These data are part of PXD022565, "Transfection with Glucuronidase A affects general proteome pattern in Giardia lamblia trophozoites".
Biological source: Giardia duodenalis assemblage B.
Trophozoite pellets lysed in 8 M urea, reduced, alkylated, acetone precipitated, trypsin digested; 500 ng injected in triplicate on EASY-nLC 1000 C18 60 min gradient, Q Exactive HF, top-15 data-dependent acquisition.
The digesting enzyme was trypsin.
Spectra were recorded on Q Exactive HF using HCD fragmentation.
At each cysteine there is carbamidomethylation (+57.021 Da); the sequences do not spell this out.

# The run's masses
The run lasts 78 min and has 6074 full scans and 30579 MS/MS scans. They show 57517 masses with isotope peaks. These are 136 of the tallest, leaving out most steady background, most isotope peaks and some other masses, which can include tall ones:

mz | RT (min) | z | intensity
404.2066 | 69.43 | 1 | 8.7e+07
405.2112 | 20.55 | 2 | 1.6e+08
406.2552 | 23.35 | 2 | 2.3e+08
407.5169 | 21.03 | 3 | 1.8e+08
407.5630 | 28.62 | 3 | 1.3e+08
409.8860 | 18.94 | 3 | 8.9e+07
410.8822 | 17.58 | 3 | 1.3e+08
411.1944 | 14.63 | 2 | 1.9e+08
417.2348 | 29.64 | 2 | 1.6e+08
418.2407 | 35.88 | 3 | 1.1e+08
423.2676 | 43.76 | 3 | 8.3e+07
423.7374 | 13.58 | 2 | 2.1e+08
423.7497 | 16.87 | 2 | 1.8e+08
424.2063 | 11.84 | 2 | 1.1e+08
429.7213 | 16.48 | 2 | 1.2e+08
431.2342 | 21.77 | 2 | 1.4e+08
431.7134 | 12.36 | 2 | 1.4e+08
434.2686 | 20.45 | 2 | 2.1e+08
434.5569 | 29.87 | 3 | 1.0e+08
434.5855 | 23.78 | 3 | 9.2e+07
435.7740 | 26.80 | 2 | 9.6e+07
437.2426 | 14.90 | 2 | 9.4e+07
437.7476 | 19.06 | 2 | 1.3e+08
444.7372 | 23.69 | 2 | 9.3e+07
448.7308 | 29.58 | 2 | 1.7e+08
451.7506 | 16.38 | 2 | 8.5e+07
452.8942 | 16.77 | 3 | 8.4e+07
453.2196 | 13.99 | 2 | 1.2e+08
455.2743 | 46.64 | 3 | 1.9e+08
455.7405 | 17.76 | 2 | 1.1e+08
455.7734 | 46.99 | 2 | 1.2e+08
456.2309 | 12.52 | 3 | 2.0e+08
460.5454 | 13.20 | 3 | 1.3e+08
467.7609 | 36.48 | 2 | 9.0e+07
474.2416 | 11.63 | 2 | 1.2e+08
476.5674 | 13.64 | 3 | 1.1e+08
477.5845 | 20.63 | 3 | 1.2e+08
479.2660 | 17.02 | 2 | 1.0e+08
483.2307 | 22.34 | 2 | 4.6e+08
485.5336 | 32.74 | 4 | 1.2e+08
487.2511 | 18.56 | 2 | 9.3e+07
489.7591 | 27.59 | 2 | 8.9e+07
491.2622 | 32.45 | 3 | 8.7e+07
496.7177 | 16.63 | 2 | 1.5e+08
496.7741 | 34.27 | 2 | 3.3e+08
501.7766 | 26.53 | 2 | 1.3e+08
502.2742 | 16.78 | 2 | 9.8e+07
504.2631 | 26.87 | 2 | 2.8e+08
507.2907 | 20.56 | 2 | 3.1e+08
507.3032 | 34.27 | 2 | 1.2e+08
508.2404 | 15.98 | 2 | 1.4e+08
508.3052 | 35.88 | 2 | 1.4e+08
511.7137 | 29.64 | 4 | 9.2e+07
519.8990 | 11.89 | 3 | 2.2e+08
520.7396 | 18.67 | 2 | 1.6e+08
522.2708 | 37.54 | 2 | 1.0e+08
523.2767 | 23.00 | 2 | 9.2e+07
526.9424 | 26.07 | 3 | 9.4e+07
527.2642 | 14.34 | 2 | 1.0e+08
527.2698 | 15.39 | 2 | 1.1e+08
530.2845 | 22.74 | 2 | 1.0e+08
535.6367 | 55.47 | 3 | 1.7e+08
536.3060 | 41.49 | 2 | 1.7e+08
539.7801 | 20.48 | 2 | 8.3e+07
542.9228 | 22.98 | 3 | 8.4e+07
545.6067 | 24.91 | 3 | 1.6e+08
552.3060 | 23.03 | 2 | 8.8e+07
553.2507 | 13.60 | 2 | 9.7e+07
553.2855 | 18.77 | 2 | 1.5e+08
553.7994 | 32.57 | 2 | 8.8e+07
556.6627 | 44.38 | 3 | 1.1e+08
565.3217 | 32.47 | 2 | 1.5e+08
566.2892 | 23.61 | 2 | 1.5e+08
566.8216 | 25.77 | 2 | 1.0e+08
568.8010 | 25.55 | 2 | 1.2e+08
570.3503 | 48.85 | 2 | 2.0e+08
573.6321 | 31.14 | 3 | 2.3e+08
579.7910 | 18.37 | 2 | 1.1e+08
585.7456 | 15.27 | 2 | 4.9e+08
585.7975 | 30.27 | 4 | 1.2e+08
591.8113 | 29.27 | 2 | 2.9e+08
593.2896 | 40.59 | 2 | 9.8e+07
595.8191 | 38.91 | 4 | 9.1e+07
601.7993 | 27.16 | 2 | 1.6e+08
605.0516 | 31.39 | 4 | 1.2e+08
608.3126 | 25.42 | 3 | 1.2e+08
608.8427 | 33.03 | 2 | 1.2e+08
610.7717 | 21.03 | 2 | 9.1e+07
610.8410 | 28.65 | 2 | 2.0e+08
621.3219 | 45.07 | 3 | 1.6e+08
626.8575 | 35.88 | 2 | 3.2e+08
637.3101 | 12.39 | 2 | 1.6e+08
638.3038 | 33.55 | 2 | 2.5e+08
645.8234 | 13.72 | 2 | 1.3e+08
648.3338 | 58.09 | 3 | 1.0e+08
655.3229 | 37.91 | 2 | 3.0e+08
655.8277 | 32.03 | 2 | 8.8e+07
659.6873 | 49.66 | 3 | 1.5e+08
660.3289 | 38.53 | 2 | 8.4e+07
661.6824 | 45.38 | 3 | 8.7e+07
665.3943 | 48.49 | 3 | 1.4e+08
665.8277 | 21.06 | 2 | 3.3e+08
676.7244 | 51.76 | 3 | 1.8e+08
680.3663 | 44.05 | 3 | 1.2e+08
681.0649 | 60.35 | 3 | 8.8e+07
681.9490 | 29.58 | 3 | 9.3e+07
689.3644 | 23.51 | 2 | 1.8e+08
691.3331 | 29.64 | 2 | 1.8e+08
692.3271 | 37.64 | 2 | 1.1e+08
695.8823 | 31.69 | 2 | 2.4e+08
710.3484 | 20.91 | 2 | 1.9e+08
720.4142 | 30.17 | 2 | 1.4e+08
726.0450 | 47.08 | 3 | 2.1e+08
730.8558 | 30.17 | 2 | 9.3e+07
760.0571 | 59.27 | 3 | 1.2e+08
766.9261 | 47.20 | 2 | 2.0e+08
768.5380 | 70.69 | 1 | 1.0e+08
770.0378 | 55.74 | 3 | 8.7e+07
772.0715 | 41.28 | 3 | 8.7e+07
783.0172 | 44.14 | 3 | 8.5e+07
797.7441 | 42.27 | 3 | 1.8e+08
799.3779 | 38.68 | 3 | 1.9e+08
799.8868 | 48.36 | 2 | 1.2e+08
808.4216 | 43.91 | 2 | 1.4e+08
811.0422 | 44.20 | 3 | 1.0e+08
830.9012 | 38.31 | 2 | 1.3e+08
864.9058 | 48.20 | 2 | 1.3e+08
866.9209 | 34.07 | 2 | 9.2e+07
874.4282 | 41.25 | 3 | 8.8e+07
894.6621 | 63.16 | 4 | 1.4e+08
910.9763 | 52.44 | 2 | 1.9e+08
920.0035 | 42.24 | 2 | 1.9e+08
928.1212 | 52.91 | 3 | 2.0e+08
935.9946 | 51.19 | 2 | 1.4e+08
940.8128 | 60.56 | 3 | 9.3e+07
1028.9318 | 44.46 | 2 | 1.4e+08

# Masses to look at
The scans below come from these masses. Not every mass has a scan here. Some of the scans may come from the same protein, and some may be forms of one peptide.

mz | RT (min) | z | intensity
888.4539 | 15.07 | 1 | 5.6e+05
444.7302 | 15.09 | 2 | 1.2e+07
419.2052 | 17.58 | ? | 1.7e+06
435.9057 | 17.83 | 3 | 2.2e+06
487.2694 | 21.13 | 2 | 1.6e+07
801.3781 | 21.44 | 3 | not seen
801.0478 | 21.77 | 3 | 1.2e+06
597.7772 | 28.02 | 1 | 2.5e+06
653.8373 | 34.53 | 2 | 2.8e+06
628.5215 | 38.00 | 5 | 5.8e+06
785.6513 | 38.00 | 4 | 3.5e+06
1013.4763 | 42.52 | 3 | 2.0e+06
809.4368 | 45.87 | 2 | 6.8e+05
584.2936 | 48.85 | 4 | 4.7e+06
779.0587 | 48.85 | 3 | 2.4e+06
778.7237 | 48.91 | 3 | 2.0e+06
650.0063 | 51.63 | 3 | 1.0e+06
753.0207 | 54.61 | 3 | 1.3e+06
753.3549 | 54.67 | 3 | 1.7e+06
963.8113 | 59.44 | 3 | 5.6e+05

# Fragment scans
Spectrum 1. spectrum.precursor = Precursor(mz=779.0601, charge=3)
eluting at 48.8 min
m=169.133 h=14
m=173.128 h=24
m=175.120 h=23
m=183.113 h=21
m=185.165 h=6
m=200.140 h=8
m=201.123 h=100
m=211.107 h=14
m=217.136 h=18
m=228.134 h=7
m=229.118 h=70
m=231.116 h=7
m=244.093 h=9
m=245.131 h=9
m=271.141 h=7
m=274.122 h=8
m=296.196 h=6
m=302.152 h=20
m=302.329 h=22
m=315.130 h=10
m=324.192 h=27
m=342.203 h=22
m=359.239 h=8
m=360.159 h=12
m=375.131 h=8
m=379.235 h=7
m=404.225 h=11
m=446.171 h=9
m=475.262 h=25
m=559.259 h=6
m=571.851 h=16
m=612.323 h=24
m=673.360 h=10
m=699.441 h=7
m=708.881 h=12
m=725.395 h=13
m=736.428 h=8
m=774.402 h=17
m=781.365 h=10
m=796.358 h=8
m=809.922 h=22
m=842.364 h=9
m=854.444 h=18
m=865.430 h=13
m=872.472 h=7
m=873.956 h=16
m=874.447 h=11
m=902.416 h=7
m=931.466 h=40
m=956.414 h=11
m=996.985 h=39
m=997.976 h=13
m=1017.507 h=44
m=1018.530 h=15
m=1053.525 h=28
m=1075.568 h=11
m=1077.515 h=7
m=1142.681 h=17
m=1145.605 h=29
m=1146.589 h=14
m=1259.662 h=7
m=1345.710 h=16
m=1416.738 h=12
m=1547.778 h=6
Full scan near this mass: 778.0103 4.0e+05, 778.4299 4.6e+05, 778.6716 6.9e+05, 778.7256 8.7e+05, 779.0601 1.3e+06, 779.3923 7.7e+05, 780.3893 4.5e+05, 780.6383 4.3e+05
Best hit: EVLMDQAMASLKYELHATGAR as its M+1 isotope
P(correct): 99%
Assignments:
175.12	y1
201.12	a2
211.11	b2-H2O
217.14	LM-CO internal
229.12	b2
244.09	DQ internal
245.13	LM internal
274.12	AMA internal
315.13	DQA internal
324.19	b3-H2O
342.20	b3
360.16	LMD internal
375.13	MDQ internal
404.23	y4
446.17	MDQA internal
475.26	y5
612.32	y6
673.36	y12^2+
708.88	y13^2+
725.40	y7
774.40	y14^2+
809.92	y15^2+
854.44	y8
865.43	y16-NH3^2+
873.96	y16^2+
931.47	y17^2+
996.99	y18^2+
1017.51	y9
1053.53	y19^2+
1145.61	y10
1345.71	y12
1416.74	y13
1547.78	y14

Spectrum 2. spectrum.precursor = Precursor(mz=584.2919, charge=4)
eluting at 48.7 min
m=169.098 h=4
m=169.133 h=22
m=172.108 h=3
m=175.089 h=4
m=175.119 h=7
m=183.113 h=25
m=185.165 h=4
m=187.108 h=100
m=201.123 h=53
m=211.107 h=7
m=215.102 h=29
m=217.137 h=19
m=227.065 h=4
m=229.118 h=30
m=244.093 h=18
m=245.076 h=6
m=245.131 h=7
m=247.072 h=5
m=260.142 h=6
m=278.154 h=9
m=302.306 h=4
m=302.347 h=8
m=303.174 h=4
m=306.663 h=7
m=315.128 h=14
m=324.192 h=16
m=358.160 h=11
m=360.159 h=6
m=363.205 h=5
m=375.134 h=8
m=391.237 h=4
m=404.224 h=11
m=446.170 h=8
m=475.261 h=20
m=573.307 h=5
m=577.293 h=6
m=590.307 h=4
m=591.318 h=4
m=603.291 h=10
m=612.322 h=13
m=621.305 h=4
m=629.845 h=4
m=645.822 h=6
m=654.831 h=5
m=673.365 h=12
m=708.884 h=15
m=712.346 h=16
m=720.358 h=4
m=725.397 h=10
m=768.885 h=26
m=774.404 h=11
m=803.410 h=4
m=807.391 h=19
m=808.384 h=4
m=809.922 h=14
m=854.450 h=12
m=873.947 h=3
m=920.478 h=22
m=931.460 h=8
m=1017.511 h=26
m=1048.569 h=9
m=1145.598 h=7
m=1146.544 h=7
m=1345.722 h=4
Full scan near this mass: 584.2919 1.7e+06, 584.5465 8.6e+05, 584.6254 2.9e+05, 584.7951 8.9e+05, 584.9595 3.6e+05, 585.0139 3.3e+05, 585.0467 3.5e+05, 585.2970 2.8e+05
Best hit: EVLMDQAMASLKYELHATGAR
P(correct): 90%
Assignments:
175.12	y1
201.12	a2
211.11	b2-H2O
229.12	b2
303.17	y3
306.66	y6^2+
315.13	DQA internal
324.19	b3-H2O
360.16	LMD internal
363.21	y7^2+
375.13	MDQ internal
404.22	y4
446.17	MDQA internal
475.26	y5
573.31	y10^2+
612.32	y6
621.31	y17^3+
629.85	y11^2+
673.37	y12^2+
708.88	y13^2+
725.40	y7
774.40	y14^2+
809.92	y15^2+
854.45	y8
873.95	y16^2+
931.46	y17^2+
1017.51	y9
1145.60	y10
1345.72	y12

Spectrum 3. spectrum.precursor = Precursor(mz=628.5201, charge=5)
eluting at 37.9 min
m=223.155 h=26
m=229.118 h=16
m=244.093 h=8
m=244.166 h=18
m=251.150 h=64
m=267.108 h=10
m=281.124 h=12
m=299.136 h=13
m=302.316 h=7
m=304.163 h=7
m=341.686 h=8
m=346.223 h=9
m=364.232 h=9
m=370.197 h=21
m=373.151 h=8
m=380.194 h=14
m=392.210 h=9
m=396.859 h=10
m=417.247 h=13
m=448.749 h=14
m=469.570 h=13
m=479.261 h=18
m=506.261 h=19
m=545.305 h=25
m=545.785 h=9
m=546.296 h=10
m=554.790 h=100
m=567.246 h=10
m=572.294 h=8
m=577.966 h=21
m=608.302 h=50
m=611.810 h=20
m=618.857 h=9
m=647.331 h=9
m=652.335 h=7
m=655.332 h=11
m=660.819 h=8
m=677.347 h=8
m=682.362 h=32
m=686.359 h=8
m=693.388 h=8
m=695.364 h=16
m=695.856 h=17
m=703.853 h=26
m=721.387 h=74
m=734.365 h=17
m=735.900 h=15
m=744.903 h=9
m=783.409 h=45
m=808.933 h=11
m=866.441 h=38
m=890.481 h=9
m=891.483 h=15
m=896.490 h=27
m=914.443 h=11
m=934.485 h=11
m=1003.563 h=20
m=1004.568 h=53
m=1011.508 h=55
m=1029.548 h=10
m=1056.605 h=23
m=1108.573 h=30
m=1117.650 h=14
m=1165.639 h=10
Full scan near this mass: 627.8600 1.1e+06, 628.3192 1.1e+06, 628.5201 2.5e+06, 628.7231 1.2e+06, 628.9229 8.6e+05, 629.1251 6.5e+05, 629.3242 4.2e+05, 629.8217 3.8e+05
Best hit: DILHELPPIHHSVQDPSNPDITHQIER as its M+1 isotope
P(correct): 99%
Assignments:
223.16	LH-CO internal
229.12	b2
244.09	QD internal
251.15	LH internal
267.11	HE internal
281.12	PSN-H2O internal
299.14	PSN internal
304.16	y2
341.69	y5^2+
364.23	ILH internal
370.20	y9^3+
380.19	LHE internal
392.21	y6^2+
417.25	y3
448.75	y7^2+
469.57	y12^3+
479.26	b4
506.26	y8^2+
545.31	y4
545.79	y9-H2O^2+
554.79	y9^2+
572.29	PIHHS internal
577.97	b15^3+
608.30	b5
611.81	y10^2+
655.33	y11^2+
677.35	b18^3+
682.36	y5
686.36	b12-H2O^2+
693.39	a6
695.36	b12^2+
703.85	y12^2+
721.39	b6
735.90	b13-H2O^2+
744.90	b13^2+
783.41	y6
808.93	b14^2+
866.44	b15^2+
896.49	y7
1011.51	y8
1108.57	y9
1165.64	b10

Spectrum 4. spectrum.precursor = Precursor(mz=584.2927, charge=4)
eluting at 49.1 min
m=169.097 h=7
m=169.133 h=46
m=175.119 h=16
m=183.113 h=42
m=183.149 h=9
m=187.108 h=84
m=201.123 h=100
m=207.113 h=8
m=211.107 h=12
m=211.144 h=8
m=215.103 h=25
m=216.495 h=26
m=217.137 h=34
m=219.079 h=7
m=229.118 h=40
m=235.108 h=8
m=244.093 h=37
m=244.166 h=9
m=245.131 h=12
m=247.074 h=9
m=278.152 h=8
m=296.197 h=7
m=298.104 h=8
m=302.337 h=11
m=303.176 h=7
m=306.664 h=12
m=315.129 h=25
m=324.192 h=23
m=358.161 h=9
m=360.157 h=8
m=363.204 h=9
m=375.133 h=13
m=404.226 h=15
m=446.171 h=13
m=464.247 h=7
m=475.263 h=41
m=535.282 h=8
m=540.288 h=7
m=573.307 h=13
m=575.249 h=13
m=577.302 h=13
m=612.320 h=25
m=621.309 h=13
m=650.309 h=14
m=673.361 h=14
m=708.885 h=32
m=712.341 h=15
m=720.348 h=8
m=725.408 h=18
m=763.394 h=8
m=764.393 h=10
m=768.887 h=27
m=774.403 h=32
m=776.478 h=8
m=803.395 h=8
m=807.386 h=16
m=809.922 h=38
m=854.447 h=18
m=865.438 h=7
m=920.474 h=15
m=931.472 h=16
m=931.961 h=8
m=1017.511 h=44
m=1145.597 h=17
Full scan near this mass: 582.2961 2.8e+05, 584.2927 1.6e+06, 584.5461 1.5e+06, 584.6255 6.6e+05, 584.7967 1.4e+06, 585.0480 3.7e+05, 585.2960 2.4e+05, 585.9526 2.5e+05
Same precursor as scan 2 and at about the same time. Shared peaks include that scan's y10, y10^2+, y12^2+, y13^2+, y14^2+, y15^2+, y17^2+ and y17^3+.
Best hit: EVLMDQAMASLKYELHATGAR
P(correct): 99%
Assignments:
175.12	y1
201.12	a2
211.11	b2-H2O
217.14	LM-CO internal
219.08	MD-CO internal
229.12	b2
244.09	DQ internal
245.13	LM internal
247.07	MD internal
303.18	y3
306.66	y6^2+
315.13	DQA internal
324.19	b3-H2O
360.16	LMD internal
363.20	y7^2+
375.13	MDQ internal
404.23	y4
446.17	MDQA internal
475.26	y5
540.29	y15^3+
573.31	y10^2+
612.32	y6
621.31	y17^3+
673.36	y12^2+
708.89	y13^2+
725.41	y7
774.40	y14^2+
809.92	y15^2+
854.45	y8
865.44	y16-NH3^2+
931.47	y17^2+
1017.51	y9
1145.60	y10

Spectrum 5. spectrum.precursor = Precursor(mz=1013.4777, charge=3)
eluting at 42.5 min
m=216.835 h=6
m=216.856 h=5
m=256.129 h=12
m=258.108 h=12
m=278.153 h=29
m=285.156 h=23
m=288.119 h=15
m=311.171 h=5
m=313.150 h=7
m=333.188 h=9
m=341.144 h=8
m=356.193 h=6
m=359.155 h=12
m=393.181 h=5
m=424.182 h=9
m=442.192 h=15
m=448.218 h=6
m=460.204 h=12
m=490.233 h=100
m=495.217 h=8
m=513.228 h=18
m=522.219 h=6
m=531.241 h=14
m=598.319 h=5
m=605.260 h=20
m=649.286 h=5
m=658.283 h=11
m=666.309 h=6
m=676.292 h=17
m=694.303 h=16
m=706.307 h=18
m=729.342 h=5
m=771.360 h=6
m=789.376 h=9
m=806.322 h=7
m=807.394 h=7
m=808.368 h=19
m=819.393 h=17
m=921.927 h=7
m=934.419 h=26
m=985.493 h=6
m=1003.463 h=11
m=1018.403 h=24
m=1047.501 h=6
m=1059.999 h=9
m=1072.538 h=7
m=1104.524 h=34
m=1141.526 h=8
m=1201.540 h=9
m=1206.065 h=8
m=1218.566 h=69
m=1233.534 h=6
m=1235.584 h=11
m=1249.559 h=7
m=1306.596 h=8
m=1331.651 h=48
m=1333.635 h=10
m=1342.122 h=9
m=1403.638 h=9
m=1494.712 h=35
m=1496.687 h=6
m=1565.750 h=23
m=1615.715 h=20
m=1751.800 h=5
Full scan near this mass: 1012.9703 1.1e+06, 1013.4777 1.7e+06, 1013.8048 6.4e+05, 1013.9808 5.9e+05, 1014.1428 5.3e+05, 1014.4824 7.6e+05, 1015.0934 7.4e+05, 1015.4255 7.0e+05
Best hit: GNLAANSEYLYNLPDGLSKPDENDDTGR
P(correct): 90%
Assignments:
285.16	b3
333.19	y3
356.19	b4
448.22	y4
598.32	PDGLSK internal
806.32	y7
808.37	y15^2+
921.93	y17^2+
1003.46	y18^2+
1018.40	y9
1060.00	y19^2+
1141.53	y20^2+
1206.07	y21^2+
1233.53	y11
1249.56	y22^2+
1306.60	y23^2+
1342.12	y24^2+
1403.64	y13
1615.72	y15
Another precursor seems to contribute: ATTGEAYINGLDLTDPDMK, charge 2, m/z 1012.98; its peaks: y2 278.15, y3 393.18, b5 460.20, y4 490.23, b6 531.24, y5 605.26, b7 694.30, y6 706.31, y7 819.39, y8 934.42, y9 1047.50, y10 1104.52, y11 1218.57, y12 1331.65, y13 1494.71, y14 1565.75

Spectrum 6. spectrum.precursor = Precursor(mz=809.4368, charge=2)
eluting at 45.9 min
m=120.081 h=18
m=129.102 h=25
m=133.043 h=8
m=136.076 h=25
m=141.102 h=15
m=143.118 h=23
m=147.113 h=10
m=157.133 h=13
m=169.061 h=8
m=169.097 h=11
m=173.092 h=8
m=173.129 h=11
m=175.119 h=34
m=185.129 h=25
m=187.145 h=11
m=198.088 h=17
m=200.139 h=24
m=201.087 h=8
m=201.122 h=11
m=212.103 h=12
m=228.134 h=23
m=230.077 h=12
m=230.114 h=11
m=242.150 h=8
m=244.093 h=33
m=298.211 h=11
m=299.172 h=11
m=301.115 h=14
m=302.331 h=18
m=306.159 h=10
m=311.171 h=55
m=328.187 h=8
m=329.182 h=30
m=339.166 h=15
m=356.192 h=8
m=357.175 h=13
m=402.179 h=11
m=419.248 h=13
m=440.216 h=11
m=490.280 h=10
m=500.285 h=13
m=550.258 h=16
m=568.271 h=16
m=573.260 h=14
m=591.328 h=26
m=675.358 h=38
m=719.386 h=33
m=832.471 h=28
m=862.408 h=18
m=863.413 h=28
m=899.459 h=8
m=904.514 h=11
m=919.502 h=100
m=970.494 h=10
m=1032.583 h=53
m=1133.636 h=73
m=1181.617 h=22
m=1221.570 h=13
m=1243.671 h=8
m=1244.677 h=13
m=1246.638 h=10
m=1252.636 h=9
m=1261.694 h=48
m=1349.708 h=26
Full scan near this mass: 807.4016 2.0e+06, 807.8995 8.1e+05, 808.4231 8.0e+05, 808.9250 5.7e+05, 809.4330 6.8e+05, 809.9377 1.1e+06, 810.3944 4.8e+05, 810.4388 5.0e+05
Best hit: EGGIQTLSLQTALMR
P(correct): 99%
Protein: Protein 21.1 (QR46_3329, A0A132NRI3)
Assignments:
157.13	AL-CO internal
169.06	b2-H2O
173.09	TA internal
173.13	LS-CO internal
175.12	y1
185.13	AL internal
201.12	LS internal
212.10	QT-H2O internal
228.13	GGI internal
230.11	QT internal
242.15	IQ internal
244.09	b3
299.17	GIQ internal
306.16	y2
329.18	a4
339.17	b4-H2O
356.19	GGIQ internal
357.18	b4
419.25	y3
490.28	y4
568.27	b6-H2O
591.33	y5
719.39	y6
832.47	y7
919.50	y8
1032.58	y9
1133.64	y10
1181.62	b12-H2O
1243.67	y11-H2O
1244.68	y11-NH3
1261.69	y11

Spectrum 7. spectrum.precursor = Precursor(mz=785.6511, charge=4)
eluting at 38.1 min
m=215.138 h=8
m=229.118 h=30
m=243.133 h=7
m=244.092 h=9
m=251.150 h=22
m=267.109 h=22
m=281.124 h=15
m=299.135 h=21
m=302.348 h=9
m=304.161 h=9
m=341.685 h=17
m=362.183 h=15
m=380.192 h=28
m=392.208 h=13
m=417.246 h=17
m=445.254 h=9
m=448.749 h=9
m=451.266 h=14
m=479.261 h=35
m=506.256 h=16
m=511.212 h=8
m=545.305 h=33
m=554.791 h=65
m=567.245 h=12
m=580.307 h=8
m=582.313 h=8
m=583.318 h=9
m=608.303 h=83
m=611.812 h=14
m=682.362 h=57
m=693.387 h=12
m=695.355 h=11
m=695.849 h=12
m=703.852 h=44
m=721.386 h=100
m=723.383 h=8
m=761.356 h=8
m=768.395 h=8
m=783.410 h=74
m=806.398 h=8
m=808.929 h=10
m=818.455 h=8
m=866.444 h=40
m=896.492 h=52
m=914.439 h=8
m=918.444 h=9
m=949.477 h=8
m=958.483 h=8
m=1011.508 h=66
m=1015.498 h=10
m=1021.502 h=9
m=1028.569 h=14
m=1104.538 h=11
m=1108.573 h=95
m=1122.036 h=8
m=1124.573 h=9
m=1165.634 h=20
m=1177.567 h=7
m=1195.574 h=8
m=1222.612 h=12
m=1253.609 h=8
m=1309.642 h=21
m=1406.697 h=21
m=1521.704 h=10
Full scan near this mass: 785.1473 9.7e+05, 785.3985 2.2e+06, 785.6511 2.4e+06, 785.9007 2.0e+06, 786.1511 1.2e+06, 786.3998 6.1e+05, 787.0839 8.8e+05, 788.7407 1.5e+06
Best hit: DILHELPPIHHSVQDPSNPDITHQIER as its M+2 isotope
P(correct): 99%
Assignments:
215.14	IT internal
229.12	b2
243.13	EL internal
244.09	QD internal
251.15	LH internal
267.11	HE internal
281.12	PSN-H2O internal
299.14	PSN internal
304.16	y2
341.69	y5^2+
362.18	LHE-H2O internal
380.19	LHE internal
392.21	y6^2+
417.25	y3
445.25	PPIH internal
448.75	y7^2+
451.27	a4
479.26	b4
511.21	PSNPD internal
545.31	y4
554.79	y9^2+
580.31	a5
582.31	PPIHH internal
583.32	b10^2+
608.30	b5
611.81	y10^2+
682.36	y5
693.39	a6
703.85	y12^2+
721.39	b6
783.41	y6
806.40	y21^3+
808.93	b14^2+
866.44	b15^2+
896.49	y7
918.44	y16^2+
949.48	b17-H2O^2+
958.48	b17^2+
1011.51	y8
1015.50	b18^2+
1028.57	b9
1108.57	y9
1165.63	b10
1222.61	y10
1309.64	y11
1406.70	y12

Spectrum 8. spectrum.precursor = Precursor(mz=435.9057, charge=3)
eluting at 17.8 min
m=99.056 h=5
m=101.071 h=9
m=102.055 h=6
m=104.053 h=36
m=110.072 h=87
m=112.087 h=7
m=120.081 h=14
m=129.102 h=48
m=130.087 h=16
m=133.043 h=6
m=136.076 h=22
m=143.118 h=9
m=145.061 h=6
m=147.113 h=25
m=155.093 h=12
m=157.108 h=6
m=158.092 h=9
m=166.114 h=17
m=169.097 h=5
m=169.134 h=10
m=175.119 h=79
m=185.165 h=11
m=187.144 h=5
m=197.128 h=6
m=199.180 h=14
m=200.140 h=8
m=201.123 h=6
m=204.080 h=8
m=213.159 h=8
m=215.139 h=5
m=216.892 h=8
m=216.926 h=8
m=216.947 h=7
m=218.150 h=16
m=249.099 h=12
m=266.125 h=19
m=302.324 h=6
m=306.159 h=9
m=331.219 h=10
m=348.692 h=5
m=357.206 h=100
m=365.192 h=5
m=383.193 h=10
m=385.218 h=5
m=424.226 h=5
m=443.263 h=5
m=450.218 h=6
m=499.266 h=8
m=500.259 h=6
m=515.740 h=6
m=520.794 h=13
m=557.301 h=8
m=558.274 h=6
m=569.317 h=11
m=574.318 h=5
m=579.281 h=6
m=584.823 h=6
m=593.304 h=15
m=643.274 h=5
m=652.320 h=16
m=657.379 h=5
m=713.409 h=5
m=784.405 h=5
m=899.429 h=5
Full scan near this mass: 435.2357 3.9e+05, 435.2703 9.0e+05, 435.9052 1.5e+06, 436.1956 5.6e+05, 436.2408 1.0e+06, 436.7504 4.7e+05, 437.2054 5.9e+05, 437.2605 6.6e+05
Best hit: HQVLDPVADRR
P(correct): 99%
Assignments:
101.07	imm. Q
110.07	imm. H
112.09	imm. R-NH3
157.11	y1-H2O
158.09	y1-NH3
166.11	y2^2+
169.13	PV-CO internal
175.12	y1
185.17	VL-CO internal
197.13	PV internal
213.16	VL internal
249.10	b2-NH3
266.13	b2
331.22	y2
348.69	y6-NH3^2+
357.21	y6^2+
365.19	b3
383.19	DPVA internal
499.27	y4-H2O
500.26	y4-NH3
520.79	y9^2+
557.30	b10-H2O^2+
584.82	y10^2+
593.30	b5
713.41	y6

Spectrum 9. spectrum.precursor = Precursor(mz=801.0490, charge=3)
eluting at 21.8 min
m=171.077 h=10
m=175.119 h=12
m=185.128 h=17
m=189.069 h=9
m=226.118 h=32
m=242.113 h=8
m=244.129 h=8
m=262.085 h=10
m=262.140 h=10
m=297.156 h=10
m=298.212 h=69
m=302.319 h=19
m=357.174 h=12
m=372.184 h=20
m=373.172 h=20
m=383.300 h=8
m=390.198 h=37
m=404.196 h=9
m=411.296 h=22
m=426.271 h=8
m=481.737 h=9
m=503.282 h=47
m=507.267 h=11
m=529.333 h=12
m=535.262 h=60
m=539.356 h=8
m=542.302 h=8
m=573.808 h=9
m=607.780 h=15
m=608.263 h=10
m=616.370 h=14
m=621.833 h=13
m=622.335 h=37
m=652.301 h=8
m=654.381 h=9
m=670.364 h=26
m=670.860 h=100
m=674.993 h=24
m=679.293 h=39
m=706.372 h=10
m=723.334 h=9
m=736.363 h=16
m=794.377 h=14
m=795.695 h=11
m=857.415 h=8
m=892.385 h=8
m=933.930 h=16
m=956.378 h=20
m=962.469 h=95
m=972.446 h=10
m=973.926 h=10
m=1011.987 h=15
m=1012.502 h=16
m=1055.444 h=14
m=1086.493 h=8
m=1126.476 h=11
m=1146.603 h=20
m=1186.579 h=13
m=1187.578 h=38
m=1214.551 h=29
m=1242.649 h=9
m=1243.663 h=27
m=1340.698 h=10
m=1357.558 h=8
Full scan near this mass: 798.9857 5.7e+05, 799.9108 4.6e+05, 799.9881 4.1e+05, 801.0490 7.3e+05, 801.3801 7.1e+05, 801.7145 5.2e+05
Best hit: RYSQPPQDNQPQPAAAAYQDR
P(correct): 99%
Assignments:
175.12	y1
297.16	QPA internal
481.74	y9^2+
507.27	a4
535.26	b4
607.78	b10^2+
652.30	y5
723.33	y6
794.38	y7
857.42	b7
933.93	y17^2+
962.47	y9
972.45	b8
1086.49	b9
1187.58	y11
1214.55	b10

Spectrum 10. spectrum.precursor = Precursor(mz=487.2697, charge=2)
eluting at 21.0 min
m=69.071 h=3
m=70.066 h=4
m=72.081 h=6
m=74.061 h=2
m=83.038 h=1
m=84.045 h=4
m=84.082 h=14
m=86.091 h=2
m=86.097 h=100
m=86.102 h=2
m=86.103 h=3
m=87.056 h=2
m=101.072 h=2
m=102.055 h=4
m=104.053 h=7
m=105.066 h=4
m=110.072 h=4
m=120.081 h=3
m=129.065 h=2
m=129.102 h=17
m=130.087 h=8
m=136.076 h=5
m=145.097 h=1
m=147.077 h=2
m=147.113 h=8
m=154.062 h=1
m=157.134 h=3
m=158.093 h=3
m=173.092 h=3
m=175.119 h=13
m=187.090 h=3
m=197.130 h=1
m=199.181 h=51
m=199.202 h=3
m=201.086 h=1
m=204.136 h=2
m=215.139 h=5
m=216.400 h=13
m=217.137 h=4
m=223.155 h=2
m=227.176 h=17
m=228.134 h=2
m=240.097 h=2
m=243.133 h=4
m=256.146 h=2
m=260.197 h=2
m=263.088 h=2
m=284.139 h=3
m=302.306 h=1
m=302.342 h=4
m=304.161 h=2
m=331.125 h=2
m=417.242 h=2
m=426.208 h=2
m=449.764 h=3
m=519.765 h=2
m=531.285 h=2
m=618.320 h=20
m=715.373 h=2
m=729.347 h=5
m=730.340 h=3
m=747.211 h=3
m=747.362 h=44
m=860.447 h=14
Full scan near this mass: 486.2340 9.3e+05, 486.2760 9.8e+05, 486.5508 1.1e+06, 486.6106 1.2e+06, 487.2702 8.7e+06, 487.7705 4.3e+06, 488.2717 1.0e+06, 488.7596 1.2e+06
Best hit: ILESNLER
P(correct): 99%
Assignments:
84.05	imm. E-H2O
86.10	imm. L/I
87.06	imm. N
102.06	imm. E
158.09	y1-NH3
175.12	y1
199.18	a2
215.14	LE-CO internal
227.18	b2
228.13	NL internal
243.13	LE internal
304.16	y2
331.13	ESN internal
417.24	y3
531.29	y4
618.32	y5
729.35	y6-H2O
730.34	y6-NH3
747.36	y6
860.45	y7

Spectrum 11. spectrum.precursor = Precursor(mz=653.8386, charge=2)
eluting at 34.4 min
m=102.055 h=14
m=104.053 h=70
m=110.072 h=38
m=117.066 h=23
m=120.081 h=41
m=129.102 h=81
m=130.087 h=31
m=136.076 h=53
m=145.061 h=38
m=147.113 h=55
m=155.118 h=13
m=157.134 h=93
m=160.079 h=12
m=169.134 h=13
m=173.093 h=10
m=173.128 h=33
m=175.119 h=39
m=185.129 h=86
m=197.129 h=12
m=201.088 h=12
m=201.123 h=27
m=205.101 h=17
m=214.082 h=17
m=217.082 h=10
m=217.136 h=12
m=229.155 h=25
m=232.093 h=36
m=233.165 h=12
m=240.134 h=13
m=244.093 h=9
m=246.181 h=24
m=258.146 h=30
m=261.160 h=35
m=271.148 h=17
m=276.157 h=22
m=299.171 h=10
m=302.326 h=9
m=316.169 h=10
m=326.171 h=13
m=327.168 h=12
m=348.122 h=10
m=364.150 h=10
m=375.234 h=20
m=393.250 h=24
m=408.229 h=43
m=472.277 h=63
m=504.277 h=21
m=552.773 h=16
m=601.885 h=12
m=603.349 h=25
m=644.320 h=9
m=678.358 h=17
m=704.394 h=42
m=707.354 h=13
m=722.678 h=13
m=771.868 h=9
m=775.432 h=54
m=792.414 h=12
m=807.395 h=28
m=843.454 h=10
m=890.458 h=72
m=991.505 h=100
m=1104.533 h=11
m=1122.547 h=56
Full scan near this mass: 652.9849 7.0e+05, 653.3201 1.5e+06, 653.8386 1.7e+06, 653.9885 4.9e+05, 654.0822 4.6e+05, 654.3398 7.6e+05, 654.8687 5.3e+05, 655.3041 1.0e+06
Best hit: ALMTDATVESLR
P(correct): 99%
Assignments:
102.06	imm. E
104.05	imm. M
157.13	a2
175.12	y1
185.13	b2
316.17	b3
348.12	MTD internal
375.23	y3
504.28	y4
552.77	y10-H2O^2+
603.35	y5
704.39	y6
775.43	y7
890.46	y8
991.51	y9
1104.53	y10-H2O
1122.55	y10

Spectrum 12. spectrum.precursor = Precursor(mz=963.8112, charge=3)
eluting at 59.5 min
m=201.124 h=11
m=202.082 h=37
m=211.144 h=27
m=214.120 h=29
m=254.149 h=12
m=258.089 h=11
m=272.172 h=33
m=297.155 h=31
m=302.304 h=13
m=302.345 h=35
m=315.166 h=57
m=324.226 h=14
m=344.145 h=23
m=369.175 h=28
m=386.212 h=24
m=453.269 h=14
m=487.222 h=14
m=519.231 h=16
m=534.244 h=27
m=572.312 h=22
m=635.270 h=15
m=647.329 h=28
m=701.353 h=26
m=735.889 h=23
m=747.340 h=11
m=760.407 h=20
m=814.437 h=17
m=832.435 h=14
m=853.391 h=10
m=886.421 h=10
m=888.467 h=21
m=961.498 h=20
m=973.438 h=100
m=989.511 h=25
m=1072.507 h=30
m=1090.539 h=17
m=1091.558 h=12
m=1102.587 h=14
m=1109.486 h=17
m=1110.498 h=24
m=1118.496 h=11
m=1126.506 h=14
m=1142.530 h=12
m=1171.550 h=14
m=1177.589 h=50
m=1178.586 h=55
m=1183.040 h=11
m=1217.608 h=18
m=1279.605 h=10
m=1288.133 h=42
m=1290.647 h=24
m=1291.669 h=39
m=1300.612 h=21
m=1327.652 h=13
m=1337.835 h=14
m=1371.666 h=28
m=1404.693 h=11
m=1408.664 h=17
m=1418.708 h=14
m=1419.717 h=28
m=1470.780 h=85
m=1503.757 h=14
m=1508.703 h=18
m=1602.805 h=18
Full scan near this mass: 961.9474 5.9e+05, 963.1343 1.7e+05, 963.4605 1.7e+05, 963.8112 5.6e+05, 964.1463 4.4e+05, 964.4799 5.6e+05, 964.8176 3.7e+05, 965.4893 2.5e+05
Best hit: NSLPLLELAEETAHAEVVPEVESCPR
P(correct): 90%
Assignments:
202.08	b2
272.17	y2
297.16	b3-H2O
315.17	b3
324.23	LPL internal
453.27	PLLE internal
487.22	y8^2+
519.23	y4
747.34	y6
973.44	y8
1072.51	y9
1126.51	y20^2+
1177.59	b22-NH3^2+
1279.61	y23-NH3^2+
1288.13	y23^2+
1300.61	y11
1371.67	y12
1508.70	y13
Another precursor seems to contribute: LDDYGALSEFLESVNPR, charge 2, m/z 962.97; its peaks: b3 344.15, y3 386.21, y5 572.31, y6 701.35, y7 814.44

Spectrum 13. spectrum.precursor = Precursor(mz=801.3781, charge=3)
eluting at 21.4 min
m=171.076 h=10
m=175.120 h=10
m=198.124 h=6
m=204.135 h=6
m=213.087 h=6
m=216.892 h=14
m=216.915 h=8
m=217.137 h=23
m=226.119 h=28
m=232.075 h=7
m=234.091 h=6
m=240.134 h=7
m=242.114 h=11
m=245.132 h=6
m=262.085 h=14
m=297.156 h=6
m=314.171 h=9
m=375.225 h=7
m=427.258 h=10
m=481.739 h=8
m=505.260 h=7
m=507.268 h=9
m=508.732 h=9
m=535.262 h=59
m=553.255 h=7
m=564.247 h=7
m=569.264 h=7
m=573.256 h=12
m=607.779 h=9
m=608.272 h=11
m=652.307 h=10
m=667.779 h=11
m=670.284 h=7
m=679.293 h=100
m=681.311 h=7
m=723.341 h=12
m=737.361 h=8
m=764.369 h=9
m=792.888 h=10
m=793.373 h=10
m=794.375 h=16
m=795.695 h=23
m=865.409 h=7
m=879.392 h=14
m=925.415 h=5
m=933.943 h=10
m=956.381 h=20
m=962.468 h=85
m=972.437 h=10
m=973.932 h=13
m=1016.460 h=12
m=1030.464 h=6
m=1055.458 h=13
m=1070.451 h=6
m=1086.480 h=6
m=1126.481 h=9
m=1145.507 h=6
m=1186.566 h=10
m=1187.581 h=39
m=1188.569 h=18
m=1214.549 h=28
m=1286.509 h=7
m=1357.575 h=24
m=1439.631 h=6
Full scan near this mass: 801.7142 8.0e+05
Best hit: RYSQPPQDNQPQPAAAAYQDR as its M+1 isotope
P(correct): 95%
Assignments:
175.12	y1
240.13	PAA internal
297.16	QPA internal
481.74	y9^2+
507.27	a4
535.26	b4
564.25	y4-NH3
607.78	b10^2+
652.31	y5
723.34	y6
794.38	y7
865.41	y8
925.42	y17-NH3^2+
933.94	y17^2+
962.47	y9
972.44	b8
1086.48	b9
1186.57	a10
1187.58	y11
1214.55	b10

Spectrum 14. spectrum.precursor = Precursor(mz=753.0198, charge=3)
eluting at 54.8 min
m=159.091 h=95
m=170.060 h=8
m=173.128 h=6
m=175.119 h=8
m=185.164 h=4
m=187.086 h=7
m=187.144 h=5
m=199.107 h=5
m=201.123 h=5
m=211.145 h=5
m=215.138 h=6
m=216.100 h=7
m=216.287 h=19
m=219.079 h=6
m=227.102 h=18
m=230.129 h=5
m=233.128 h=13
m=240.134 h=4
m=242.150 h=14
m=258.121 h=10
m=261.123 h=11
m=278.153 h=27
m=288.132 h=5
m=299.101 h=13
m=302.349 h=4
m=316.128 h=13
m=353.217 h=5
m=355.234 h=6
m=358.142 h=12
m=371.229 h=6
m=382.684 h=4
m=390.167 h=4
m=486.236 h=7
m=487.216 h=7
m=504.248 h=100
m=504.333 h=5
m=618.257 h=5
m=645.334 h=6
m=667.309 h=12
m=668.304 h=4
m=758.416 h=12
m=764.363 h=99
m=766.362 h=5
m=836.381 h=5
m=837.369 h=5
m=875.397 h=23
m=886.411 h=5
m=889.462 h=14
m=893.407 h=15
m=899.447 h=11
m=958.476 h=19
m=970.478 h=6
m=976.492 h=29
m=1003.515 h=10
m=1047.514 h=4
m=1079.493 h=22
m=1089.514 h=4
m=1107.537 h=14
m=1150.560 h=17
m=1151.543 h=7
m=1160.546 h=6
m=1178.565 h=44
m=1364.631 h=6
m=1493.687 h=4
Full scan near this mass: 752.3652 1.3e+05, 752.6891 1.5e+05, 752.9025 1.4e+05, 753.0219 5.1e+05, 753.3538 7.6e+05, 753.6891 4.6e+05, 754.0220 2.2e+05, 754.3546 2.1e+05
Best hit: KGPFQSLMSMAWEPYPEMK
P(correct): 99%
Assignments:
159.09	imm. W
173.13	SL-CO internal
199.11	EP-CO internal
201.12	SL internal
219.08	MS internal
227.10	EP internal
230.13	AW-CO internal
258.12	AW internal
261.12	y2-NH3
278.15	y2
288.13	WE-CO internal
316.13	WE internal
358.14	PEM internal
382.68	y6^2+
390.17	y3-NH3
486.24	y4-H2O
487.22	y4-NH3
504.25	y4
618.26	PYPEM internal
645.33	b6
667.31	y5
758.42	b7
764.36	y6
875.40	y7-H2O
889.46	b8
893.41	y7
958.48	b9-H2O
976.49	b9
1079.49	y8
1089.51	b10-H2O
1107.54	b10
1160.55	b11-H2O
1178.57	b11
1364.63	b12
1493.69	b13

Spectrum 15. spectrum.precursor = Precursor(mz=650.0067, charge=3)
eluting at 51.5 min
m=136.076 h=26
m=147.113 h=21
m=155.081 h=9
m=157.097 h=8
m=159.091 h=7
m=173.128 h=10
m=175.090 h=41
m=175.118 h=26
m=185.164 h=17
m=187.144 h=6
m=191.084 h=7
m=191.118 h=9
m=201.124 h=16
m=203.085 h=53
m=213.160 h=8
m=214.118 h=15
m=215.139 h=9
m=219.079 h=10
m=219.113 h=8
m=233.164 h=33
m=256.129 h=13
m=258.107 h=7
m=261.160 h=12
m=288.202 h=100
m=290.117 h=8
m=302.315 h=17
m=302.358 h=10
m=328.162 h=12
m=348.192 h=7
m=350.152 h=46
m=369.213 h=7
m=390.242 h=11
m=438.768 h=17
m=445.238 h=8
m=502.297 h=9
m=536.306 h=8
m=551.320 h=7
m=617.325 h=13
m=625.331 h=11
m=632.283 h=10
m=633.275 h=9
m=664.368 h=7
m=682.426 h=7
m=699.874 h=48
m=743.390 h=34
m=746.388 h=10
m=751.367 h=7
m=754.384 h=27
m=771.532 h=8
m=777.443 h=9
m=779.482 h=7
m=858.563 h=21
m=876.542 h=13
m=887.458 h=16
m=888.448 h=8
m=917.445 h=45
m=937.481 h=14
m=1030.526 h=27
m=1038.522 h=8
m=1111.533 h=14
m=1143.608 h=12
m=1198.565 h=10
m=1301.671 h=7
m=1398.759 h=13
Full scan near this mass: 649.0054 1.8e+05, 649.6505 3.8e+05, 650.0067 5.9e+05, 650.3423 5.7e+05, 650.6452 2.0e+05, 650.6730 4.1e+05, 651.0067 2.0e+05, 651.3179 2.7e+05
Best hit: MAFISPGTLLYHDVDLR
P(correct): 99%
Assignments:
136.08	imm. Y
155.08	PG internal
173.13	IS-CO internal
175.09	a2
175.12	y1
187.14	TL-CO internal
191.12	AF-CO internal
201.12	IS internal
203.09	b2
215.14	TL internal
219.11	AF internal
233.16	FI-CO internal
256.13	PGT internal
261.16	FI internal
288.20	y2
348.19	FIS internal
350.15	b3
369.21	PGTL internal
502.30	y4
617.33	y5
699.87	y12^2+
743.39	y13^2+
754.38	y6
917.45	y7
1030.53	y8
1143.61	y9
1301.67	y11

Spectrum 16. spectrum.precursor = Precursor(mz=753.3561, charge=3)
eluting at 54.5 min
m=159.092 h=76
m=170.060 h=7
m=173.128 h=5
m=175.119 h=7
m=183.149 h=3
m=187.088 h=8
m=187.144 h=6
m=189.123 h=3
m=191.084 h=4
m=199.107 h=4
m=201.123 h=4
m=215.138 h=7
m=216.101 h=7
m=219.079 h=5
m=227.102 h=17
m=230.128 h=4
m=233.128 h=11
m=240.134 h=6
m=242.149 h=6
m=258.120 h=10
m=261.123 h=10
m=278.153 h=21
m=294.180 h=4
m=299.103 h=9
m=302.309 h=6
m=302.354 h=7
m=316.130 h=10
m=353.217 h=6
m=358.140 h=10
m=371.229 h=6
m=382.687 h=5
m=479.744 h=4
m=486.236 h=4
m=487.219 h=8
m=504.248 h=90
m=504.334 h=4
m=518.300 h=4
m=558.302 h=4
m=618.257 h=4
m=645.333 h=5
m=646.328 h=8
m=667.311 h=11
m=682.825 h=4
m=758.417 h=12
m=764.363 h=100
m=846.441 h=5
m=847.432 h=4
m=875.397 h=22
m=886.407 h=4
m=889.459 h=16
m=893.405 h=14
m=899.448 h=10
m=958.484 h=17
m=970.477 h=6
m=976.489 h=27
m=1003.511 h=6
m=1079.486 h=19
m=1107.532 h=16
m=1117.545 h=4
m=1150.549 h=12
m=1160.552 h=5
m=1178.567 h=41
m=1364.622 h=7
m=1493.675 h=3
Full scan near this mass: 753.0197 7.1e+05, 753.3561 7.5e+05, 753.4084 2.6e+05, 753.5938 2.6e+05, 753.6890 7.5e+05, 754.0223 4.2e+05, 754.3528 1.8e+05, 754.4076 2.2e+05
Best hit: KGPFQSLMSMAWEPYPEMK as its M+1 isotope
P(correct): 99%
Assignments:
159.09	imm. W
173.13	SL-CO internal
191.08	MS-CO internal
199.11	EP-CO internal
201.12	SL internal
219.08	MS internal
227.10	EP internal
261.12	y2-NH3
278.15	y2
316.13	WE internal
358.14	PEM internal
382.69	y6^2+
479.74	b9-H2O^2+
486.24	y4-H2O
487.22	y4-NH3
504.25	y4
558.30	b5
618.26	PYPEM internal
645.33	b6
667.31	y5
682.83	b12^2+
758.42	b7
764.36	y6
875.40	y7-H2O
889.46	b8
893.41	y7
958.48	b9-H2O
976.49	b9
1079.49	y8
1107.53	b10
1160.55	b11-H2O
1178.57	b11
1493.68	b13

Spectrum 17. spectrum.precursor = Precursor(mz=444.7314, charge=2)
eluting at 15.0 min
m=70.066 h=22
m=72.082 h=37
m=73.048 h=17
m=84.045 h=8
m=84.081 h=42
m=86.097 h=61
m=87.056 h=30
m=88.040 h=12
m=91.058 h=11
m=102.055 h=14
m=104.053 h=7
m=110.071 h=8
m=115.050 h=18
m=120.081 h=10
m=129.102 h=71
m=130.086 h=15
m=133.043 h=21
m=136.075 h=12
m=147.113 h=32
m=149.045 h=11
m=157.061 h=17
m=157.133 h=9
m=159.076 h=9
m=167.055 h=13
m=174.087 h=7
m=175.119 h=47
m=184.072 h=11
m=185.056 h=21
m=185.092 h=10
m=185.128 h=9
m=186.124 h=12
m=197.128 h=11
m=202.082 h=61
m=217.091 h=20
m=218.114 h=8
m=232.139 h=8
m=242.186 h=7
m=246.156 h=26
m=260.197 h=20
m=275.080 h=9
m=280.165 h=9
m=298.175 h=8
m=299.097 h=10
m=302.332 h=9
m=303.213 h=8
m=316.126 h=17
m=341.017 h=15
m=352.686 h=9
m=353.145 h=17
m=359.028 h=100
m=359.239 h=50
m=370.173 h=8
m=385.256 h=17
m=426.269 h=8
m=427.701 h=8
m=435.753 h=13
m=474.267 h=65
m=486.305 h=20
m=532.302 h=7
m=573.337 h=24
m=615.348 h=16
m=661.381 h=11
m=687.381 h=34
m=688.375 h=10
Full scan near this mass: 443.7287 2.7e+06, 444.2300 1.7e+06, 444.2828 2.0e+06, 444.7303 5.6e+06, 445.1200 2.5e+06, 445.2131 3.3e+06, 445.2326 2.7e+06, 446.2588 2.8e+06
Best hit: SNNVDIAR
P(correct): 99%
Assignments:
72.08	imm. V
86.10	imm. L/I
87.06	imm. N
88.04	imm. D
174.09	a2
175.12	y1
184.07	b2-H2O
185.06	b2-NH3
202.08	b2
246.16	y2
299.10	b3-NH3
316.13	b3
359.24	y3
474.27	y4
573.34	y5
687.38	y6
Another precursor seems to contribute: GGCETPLR, charge 2, m/z 445.21; its peaks: b2 115.05, b3 275.08, y3 385.26, y4 486.31, y5 615.35

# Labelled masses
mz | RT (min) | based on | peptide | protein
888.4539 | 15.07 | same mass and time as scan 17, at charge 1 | SNNVDIAR | -
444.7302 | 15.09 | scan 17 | SNNVDIAR | -
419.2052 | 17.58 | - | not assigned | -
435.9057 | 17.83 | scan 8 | HQVLDPVADRR | -
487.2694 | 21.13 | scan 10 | ILESNLER | -
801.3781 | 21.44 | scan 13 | RYSQPPQDNQPQPAAAAYQDR as its M+1 isotope | -
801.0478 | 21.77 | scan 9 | RYSQPPQDNQPQPAAAAYQDR | -
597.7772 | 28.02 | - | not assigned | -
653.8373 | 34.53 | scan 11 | ALMTDATVESLR | -
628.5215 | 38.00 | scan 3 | DILHELPPIHHSVQDPSNPDITHQIER as its M+1 isotope | -
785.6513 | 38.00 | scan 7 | DILHELPPIHHSVQDPSNPDITHQIER as its M+2 isotope | -
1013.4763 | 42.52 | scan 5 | GNLAANSEYLYNLPDGLSKPDENDDTGR | -
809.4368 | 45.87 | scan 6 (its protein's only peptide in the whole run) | EGGIQTLSLQTALMR | Protein 21.1 (A0A132NRI3) (rests on one peptide)
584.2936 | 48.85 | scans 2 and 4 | EVLMDQAMASLKYELHATGAR | -
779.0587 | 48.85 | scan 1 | EVLMDQAMASLKYELHATGAR as its M+1 isotope | -
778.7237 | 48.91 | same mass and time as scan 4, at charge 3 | EVLMDQAMASLKYELHATGAR | -
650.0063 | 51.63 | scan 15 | MAFISPGTLLYHDVDLR | -
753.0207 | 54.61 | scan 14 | KGPFQSLMSMAWEPYPEMK | -
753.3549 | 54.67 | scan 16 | KGPFQSLMSMAWEPYPEMK as its M+1 isotope | -
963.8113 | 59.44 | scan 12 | NSLPLLELAEETAHAEVVPEVESCPR | -